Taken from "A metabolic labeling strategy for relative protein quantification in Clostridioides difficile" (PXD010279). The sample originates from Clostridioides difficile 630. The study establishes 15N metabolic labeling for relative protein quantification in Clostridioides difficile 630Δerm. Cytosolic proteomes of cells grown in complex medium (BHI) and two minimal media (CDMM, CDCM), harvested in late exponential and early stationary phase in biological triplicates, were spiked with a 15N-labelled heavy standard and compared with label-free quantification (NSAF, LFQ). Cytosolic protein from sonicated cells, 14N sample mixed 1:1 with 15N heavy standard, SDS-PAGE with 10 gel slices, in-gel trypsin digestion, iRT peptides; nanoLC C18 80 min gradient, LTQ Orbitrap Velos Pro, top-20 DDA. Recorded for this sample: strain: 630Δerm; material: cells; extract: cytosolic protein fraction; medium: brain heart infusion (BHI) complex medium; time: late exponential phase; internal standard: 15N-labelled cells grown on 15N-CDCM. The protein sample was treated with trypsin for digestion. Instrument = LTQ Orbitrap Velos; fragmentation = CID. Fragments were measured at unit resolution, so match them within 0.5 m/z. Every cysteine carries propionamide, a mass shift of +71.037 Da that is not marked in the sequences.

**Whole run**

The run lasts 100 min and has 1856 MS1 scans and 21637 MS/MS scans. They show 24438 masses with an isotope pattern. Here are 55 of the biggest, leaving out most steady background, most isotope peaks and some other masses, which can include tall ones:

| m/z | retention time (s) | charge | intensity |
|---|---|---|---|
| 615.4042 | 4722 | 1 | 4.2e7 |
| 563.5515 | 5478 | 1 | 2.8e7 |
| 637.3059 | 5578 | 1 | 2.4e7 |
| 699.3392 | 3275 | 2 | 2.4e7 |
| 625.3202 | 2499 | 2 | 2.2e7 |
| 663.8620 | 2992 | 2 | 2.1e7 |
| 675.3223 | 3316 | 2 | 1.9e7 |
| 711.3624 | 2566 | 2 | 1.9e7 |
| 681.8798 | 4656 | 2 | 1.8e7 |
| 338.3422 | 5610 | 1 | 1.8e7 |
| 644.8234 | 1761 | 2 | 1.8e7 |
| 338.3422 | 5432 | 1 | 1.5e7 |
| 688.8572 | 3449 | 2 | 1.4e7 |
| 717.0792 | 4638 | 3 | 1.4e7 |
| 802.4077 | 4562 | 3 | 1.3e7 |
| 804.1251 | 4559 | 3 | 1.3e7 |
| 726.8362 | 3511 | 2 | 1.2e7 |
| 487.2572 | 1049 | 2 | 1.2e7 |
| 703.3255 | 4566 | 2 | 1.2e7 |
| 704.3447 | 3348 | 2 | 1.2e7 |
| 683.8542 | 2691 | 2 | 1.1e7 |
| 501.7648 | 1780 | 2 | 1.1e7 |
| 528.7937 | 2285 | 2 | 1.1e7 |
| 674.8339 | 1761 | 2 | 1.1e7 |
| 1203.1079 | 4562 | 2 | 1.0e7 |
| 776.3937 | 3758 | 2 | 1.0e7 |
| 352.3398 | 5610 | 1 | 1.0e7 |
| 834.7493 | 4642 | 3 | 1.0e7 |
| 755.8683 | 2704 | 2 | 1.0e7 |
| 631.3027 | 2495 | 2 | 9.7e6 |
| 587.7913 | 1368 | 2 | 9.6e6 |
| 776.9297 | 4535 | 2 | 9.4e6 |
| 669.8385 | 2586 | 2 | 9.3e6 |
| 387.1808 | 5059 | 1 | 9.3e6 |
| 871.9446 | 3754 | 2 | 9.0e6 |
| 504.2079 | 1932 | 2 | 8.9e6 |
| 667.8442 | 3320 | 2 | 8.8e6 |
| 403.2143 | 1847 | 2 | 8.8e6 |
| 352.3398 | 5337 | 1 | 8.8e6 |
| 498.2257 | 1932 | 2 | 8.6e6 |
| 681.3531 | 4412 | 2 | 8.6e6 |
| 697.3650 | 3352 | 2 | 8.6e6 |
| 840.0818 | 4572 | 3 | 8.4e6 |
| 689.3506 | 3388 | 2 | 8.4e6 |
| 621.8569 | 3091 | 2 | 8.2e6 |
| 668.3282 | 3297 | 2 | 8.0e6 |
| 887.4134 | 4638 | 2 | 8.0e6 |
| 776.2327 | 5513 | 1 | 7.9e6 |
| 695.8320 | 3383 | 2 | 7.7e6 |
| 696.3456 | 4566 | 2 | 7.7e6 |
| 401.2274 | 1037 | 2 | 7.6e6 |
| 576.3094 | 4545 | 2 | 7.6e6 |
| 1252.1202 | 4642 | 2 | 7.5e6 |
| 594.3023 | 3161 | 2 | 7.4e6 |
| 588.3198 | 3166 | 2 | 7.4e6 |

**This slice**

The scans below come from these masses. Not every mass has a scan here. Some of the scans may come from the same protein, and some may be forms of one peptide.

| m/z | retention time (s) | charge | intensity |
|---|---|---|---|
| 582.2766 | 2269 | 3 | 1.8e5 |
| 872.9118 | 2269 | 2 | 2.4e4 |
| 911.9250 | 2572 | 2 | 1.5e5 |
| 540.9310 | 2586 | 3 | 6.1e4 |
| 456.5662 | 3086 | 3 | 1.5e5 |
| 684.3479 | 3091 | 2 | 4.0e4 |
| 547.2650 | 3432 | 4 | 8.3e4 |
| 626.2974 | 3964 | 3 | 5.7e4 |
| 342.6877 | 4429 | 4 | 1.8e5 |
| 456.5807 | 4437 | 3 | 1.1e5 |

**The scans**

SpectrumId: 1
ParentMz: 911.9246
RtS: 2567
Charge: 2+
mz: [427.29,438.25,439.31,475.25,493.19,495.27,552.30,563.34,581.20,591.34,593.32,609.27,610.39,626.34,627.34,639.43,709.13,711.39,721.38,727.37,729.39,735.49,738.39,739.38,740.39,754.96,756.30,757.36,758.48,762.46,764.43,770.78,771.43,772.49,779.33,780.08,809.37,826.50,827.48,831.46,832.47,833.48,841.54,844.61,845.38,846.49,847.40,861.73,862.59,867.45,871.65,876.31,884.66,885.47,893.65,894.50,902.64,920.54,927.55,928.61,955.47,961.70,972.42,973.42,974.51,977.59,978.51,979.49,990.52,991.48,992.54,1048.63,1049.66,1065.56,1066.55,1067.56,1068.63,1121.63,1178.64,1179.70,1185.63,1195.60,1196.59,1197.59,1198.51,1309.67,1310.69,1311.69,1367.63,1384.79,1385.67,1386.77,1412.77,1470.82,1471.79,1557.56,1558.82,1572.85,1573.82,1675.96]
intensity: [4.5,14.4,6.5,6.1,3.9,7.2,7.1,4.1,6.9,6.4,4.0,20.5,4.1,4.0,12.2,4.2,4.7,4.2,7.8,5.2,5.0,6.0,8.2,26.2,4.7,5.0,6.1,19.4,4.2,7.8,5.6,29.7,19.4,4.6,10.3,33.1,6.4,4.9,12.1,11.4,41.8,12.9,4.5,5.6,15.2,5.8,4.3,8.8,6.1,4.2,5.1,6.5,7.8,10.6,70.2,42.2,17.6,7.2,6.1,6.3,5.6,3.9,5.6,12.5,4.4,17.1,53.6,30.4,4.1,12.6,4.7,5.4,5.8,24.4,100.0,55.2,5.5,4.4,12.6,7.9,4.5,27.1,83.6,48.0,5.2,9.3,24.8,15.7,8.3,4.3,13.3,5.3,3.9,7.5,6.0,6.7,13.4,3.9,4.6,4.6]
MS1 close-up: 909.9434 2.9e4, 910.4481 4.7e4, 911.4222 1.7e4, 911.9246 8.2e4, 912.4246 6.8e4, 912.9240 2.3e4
Best candidate: none found

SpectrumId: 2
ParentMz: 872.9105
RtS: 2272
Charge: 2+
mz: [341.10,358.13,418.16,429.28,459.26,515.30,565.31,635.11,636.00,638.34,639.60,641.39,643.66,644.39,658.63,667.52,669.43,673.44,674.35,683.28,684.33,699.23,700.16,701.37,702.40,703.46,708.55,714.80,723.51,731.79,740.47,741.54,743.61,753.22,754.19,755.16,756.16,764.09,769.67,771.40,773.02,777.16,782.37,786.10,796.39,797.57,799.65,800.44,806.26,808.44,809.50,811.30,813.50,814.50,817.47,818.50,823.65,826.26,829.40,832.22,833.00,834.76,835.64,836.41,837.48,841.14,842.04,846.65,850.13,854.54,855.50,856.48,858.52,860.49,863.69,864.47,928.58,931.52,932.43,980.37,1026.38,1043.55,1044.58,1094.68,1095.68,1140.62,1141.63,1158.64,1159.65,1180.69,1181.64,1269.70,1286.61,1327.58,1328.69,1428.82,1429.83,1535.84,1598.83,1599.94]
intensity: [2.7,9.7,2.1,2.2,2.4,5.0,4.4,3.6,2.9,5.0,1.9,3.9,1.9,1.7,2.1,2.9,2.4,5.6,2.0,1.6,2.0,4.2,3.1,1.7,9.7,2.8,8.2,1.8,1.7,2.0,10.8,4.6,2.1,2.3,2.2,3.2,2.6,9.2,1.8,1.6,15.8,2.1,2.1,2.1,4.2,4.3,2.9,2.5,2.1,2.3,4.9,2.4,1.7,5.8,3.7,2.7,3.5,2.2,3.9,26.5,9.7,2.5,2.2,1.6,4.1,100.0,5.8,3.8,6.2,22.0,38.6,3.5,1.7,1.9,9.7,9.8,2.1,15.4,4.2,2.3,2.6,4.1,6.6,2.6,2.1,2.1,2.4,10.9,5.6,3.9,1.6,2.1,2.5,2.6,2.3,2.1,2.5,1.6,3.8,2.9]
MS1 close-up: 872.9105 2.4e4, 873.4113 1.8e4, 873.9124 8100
Best candidate: SLEEQNLNDHM[Oxidation]TGIK - very high
Matched peaks: 459.26 [b4]; 565.31 [y5]; 673.44 [a6]; 702.40 [y6]; 703.46 [y6 13C]; 708.55 [y12^2]; 764.09 [y13-H2O^2]; 773.02 [y13^2]; 796.39 [b7-H2O]; 814.50 [b7]; 817.47 [y7]; 863.69 [prec-H2O^2]; 928.58 [b8]; 931.52 [y8]; 932.43 [y8 13C]; 1043.55 [b9]; 1044.58 [y9]; 1140.62 [y10-H2O]; 1141.63 [y10-NH3]; 1158.64 [y10]; 1159.65 [y10 13C]; 1180.69 [b10]; 1181.64 [b10 13C]; 1269.70 [y11-NH3]; 1286.61 [y11]; 1327.58 [b11]; 1328.69 [b11 13C]; 1598.83 [b14]; 1599.94 [b14 13C]

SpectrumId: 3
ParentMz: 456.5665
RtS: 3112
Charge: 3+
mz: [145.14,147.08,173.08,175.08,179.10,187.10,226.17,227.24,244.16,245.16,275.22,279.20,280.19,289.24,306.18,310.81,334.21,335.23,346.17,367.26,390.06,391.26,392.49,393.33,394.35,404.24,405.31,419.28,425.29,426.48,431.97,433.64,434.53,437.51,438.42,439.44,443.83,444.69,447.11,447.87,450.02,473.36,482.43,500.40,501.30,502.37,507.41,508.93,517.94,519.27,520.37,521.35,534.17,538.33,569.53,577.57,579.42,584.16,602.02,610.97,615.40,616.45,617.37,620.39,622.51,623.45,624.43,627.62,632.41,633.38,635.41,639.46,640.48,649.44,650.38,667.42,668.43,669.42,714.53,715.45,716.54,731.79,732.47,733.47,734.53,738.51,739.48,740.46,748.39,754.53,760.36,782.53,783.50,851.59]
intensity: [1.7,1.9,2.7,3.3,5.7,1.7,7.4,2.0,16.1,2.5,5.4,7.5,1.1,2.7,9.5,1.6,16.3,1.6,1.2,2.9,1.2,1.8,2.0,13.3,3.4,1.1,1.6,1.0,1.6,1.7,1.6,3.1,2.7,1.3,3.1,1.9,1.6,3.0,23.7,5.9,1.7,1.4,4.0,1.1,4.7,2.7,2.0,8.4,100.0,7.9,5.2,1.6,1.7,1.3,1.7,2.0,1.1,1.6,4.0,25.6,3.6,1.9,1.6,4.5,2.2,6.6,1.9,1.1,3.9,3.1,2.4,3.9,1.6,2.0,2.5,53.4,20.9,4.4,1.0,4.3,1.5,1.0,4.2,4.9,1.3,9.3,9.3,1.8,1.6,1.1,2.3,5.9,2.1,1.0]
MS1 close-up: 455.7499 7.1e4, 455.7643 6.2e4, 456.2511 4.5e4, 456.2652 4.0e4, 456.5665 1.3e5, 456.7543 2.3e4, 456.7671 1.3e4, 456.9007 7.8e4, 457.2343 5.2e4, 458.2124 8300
Best candidate: FWATELTEDKK - very high
Matched peaks: 275.22 [y2]; 306.18 [a2]; 334.21 [b2]; 367.26 [y6^2]; 482.43 [y8^2]; 501.30 [y4-H2O]; 508.93 [y9-H2O^2]; 517.94 [y9^2]; 519.27 [y4]; 610.97 [y10^2]; 620.39 [y5]; 635.41 [b5]; 715.45 [y6-H2O]; 716.54 [y6-H2O 13C]; 733.47 [y6]; 734.53 [y6 13C]

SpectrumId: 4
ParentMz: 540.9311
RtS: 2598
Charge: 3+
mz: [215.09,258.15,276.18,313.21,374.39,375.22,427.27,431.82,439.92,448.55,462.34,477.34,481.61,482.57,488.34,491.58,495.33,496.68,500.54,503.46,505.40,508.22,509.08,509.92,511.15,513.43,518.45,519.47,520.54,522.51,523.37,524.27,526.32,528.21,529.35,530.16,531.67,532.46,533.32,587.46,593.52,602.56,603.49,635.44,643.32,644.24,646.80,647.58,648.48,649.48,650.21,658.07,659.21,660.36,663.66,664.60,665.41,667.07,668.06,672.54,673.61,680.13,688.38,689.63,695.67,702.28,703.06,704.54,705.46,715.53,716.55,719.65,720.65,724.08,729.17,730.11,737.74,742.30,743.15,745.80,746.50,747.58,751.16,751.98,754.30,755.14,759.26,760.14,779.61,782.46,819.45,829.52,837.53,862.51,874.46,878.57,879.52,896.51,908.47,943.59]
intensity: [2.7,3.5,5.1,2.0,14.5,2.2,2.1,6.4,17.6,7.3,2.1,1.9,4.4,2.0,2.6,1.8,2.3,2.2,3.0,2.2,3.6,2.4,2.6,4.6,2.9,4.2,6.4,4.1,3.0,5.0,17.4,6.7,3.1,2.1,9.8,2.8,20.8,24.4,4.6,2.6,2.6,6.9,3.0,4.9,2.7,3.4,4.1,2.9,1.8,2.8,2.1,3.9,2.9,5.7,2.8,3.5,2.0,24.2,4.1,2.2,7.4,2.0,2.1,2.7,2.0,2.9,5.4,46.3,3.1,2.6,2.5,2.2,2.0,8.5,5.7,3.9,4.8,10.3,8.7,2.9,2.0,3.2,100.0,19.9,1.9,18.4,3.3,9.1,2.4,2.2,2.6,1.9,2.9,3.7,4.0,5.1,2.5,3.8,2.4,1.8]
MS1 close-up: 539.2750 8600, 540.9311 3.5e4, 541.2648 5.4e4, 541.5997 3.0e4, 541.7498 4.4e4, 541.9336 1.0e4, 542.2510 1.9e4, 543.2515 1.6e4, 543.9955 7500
Best candidate: CNEELVDTKLEEK - very high
Matched peaks: 276.18 [y2]; 374.39 [y6^2]; 660.36 [b5]; 667.07 [y11^2]; 724.08 [y12^2]; 742.30 [b6-NH3]; 759.26 [b6]; 862.51 [y7]; 874.46 [b7]

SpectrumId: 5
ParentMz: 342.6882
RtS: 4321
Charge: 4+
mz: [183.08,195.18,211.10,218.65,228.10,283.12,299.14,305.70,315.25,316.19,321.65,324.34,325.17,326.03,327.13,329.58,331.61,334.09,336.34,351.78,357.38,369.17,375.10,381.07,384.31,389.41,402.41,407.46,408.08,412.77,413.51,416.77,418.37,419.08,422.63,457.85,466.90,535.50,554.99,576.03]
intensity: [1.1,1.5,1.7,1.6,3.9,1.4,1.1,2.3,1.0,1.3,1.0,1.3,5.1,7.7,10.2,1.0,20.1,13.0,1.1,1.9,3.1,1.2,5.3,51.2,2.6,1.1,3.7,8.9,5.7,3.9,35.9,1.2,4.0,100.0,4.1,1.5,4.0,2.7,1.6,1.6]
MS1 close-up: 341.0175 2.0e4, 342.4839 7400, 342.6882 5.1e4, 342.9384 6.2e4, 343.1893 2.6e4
Best candidate: LNAHETANKLEK - very high
Matched peaks: 228.10 [b2]; 327.13 [b9^3]; 334.09 [b6^2]; 381.07 [y10^3]; 402.41 [y7^2]; 419.08 [y11^3]; 466.90 [y8^2]; 535.50 [y9^2]

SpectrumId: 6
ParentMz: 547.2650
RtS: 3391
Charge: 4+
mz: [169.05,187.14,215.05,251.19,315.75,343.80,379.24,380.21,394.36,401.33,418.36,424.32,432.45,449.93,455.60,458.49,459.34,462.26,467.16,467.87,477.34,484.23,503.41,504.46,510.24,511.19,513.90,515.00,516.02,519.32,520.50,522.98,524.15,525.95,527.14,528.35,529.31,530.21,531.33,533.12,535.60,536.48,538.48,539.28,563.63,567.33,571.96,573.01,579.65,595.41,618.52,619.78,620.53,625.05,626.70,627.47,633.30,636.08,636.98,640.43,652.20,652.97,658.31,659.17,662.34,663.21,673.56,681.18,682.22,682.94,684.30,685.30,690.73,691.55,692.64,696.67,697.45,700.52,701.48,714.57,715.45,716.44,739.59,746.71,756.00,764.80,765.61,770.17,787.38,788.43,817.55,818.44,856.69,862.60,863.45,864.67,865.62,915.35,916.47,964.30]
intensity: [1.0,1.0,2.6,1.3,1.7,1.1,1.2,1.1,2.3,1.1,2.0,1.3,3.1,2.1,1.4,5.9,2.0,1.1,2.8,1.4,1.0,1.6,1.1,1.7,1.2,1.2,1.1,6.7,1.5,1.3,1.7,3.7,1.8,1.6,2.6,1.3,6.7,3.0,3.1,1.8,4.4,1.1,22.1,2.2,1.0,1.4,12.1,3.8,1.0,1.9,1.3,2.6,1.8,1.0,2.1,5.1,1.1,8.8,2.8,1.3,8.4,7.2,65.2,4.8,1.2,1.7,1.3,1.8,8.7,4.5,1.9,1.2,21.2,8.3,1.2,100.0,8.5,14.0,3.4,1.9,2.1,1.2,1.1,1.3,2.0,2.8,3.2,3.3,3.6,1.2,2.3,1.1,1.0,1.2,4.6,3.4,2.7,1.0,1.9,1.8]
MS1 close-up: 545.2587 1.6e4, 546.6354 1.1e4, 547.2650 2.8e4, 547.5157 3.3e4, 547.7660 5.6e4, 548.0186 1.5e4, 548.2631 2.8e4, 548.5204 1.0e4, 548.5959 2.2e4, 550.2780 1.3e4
Best candidate: VDDKSLEEQNLNDHMTGIK - very high
Matched peaks: 215.05 [b2]; 394.36 [b7^2]; 515.00 [y9^2]; 522.98 [b9^2]; 531.33 [y5-H2O]; 571.96 [y10^2]; 636.08 [y11^2]; 652.20 [y17-H2O^3]; 658.31 [b6]; 659.17 [b6 13C]; 696.67 [y18^3]; 700.52 [y12^2]; 764.80 [y13^2]; 787.38 [b7]; 788.43 [b7 13C]

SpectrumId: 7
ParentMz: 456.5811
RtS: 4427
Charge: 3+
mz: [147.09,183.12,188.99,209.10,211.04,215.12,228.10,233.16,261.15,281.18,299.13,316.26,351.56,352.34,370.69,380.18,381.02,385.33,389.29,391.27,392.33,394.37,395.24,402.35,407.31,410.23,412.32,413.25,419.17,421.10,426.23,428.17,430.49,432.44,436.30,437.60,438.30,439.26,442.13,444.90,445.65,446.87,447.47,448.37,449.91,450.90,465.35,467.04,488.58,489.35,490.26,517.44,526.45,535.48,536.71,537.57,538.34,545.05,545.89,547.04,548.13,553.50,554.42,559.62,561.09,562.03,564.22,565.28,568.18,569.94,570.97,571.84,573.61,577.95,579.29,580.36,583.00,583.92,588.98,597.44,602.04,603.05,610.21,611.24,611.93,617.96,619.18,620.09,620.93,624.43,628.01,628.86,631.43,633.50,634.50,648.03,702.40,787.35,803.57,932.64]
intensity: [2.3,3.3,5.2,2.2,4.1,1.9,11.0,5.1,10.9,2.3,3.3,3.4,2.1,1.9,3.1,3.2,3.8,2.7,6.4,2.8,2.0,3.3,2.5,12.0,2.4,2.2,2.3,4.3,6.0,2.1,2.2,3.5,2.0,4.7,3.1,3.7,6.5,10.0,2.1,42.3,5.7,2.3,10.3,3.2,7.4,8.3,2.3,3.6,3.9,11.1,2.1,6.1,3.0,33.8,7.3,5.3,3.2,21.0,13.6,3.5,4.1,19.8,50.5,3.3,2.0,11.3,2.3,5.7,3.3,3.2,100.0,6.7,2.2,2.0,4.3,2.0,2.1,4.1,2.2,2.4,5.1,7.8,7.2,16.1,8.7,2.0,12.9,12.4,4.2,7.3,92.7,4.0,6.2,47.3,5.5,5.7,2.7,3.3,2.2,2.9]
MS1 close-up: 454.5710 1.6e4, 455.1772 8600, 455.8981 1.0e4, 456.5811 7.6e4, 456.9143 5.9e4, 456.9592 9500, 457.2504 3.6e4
Same neutral mass as scan 5, at another charge, but 2 min later. Recurring here: that scan's b2, y7^2 and y9^2.
Best candidate: LNAHETANKLEK - very high
Matched peaks: 147.09 [y1]; 228.10 [b2]; 299.13 [b3]; 389.29 [y3]; 402.35 [y7^2]; 436.30 [b4]; 450.90 [prec-H2O^3]; 517.44 [y4]; 535.48 [y9^2]; 562.03 [y10-H2O^2]; 565.28 [b5]; 570.97 [y10^2]; 611.24 [b11^2]; 628.01 [y11^2]; 631.43 [y5]; 702.40 [y6]; 803.57 [y7]; 932.64 [y8]

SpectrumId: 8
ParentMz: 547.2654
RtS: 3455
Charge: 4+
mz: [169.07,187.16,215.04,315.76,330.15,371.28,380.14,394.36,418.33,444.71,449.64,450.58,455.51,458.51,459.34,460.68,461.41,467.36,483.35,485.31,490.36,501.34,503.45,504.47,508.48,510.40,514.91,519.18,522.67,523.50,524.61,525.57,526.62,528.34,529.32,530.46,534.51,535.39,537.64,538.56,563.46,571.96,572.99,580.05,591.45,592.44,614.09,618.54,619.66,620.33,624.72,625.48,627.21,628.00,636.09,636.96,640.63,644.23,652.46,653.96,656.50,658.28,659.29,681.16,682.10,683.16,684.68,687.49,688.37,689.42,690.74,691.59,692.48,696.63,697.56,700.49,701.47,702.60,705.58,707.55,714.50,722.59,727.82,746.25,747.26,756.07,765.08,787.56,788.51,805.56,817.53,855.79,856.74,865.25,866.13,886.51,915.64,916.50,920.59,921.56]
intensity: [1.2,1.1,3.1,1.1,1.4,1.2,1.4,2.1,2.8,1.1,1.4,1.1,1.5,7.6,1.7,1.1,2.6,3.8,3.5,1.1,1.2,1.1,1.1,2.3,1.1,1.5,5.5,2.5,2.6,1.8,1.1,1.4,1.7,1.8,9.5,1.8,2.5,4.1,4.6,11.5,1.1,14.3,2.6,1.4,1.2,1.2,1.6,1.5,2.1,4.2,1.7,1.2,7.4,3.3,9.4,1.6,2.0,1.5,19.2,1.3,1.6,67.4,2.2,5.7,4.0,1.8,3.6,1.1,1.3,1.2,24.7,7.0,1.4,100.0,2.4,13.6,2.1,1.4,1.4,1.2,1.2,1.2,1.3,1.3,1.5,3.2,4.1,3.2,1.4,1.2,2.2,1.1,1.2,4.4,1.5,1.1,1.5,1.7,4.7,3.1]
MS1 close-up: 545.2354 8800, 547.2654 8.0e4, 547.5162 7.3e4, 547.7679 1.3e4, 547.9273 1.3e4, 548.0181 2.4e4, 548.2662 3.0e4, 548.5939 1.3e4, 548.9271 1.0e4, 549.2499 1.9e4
The same precursor as scan 6. Recurring here: scan 6's b7, b9^2, y9^2, y10^2, y11^2, y12^2, y13^2 and y18^3.
Best candidate: VDDKSLEEQNLNDHMTGIK - very high
Matched peaks: 215.04 [b2]; 418.33 [y4]; 514.91 [y9^2]; 522.67 [b9^2]; 571.96 [y10^2]; 636.09 [y11^2]; 652.46 [y17-NH3^3 or y17-H2O^3]; 658.28 [b6 or y17^3]; 696.63 [y18^3]; 700.49 [y12^2]; 765.08 [y13^2]; 787.56 [b7]; 788.51 [b7 13C]

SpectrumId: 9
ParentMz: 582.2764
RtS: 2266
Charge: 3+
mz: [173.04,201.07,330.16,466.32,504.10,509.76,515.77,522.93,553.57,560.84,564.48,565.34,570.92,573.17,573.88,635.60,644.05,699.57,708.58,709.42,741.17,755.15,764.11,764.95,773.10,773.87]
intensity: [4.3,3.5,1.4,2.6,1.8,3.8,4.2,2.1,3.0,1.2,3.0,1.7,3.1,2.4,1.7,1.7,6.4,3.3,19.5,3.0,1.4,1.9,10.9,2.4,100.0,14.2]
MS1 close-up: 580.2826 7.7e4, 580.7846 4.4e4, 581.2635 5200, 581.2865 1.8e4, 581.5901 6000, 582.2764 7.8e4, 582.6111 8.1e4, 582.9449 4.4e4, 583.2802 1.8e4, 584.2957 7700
Best candidate: SLEEQNLNDHM[Oxidation]TGIK - high
Matched peaks: 173.04 [a2]; 201.07 [b2]; 330.16 [b3]; 466.32 [y8^2]; 515.77 [y13^3]; 553.57 [y14^3]; 570.92 [y10-H2O^2]; 644.05 [y11^2]; 708.58 [y12^2]; 764.11 [y13-H2O^2]; 773.10 [y13^2]

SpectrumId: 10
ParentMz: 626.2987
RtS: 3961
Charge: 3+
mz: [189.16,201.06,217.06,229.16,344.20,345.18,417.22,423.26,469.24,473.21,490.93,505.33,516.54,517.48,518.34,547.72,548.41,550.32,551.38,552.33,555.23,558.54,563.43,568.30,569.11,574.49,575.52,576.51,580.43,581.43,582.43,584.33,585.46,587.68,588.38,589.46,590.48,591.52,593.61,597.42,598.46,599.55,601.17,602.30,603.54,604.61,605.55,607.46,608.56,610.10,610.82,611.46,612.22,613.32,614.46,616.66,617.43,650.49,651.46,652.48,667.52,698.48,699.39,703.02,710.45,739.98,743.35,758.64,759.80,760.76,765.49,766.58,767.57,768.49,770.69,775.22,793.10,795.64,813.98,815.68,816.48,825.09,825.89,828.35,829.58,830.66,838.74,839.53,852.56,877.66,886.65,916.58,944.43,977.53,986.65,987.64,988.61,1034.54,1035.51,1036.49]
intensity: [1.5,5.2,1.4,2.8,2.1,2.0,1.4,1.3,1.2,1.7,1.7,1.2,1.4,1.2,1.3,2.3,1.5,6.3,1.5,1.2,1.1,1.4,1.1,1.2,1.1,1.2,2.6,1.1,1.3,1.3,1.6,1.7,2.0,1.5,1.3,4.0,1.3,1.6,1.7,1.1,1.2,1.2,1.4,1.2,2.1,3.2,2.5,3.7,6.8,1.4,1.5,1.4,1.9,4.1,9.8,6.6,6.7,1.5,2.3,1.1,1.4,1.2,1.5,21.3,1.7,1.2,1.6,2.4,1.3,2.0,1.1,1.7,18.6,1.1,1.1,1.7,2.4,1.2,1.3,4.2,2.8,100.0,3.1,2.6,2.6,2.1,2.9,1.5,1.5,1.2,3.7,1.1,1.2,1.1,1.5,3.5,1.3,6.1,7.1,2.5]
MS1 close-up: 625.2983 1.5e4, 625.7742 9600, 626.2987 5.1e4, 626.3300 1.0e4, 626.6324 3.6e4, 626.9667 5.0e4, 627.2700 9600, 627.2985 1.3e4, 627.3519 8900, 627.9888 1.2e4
Best candidate: DLDEYM[Oxidation]NFSLKPNFK - high
Matched peaks: 201.06 [a2]; 229.16 [b2]; 344.20 [b3]; 547.72 [y9^2]; 703.02 [y11^2]; 767.57 [y12^2]; 825.09 [y13^2]

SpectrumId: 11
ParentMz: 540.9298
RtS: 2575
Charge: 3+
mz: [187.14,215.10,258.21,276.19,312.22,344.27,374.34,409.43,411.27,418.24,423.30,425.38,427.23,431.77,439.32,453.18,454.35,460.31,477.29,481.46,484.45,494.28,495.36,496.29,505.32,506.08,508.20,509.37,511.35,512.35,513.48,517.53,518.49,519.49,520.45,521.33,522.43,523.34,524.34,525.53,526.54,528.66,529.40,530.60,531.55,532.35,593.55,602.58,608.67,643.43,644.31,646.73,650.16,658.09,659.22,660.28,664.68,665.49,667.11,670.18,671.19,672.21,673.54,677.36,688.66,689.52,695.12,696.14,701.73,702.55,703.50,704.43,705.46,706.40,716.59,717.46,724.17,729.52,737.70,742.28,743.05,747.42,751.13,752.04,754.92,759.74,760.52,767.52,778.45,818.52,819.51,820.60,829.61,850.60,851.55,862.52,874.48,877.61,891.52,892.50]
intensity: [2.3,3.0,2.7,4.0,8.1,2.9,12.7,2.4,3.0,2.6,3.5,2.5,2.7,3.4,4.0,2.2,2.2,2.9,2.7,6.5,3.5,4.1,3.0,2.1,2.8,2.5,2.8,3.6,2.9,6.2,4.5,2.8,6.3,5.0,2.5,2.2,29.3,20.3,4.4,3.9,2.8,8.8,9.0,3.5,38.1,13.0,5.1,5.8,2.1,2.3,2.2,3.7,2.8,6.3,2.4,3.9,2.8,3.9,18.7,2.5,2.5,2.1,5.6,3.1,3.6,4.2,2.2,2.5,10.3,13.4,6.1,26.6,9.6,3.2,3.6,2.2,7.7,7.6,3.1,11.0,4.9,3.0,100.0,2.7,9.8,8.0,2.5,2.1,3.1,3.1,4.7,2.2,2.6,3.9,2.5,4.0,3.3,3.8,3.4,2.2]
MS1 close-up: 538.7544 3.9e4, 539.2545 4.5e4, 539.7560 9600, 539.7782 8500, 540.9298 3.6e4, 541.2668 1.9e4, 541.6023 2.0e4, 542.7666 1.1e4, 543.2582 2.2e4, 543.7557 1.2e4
The same precursor as scan 4 and at about the same time. Recurring here: scan 4's b5, y2, y6^2, y7 and y11^2.
Best candidate: CNEELVDTKLEEK - very high
Matched peaks: 276.19 [y2]; 374.34 [y6^2]; 660.28 [b5]; 667.11 [y11^2]; 742.28 [b6-NH3]; 747.42 [y6]; 862.52 [y7]

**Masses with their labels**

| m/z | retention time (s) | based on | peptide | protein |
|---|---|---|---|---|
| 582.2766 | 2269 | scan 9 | SLEEQNLNDHM[Oxidation]TGIK | ileS |
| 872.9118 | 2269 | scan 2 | SLEEQNLNDHM[Oxidation]TGIK | ileS |
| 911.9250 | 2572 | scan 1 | unassigned | - |
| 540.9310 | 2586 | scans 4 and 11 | CNEELVDTKLEEK | ileS |
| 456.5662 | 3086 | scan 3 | FWATELTEDKK | ileS |
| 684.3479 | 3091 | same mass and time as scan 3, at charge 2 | FWATELTEDKK | ileS |
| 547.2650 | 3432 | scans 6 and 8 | VDDKSLEEQNLNDHMTGIK | ileS |
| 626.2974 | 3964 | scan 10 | DLDEYM[Oxidation]NFSLKPNFK | ileS |
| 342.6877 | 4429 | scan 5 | LNAHETANKLEK | ileS |
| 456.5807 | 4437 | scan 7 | LNAHETANKLEK | ileS |

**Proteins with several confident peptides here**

- Scans 2, 3, 4, 5, 6, 7, 8, 9, 10 and 11: 6 peptides of Isoleucine--tRNA ligase (ileS, Q182V2). These scans cover residues 729-739, 785-797, 857-871, 891-902 and 1013-1031 of its 1035 residues.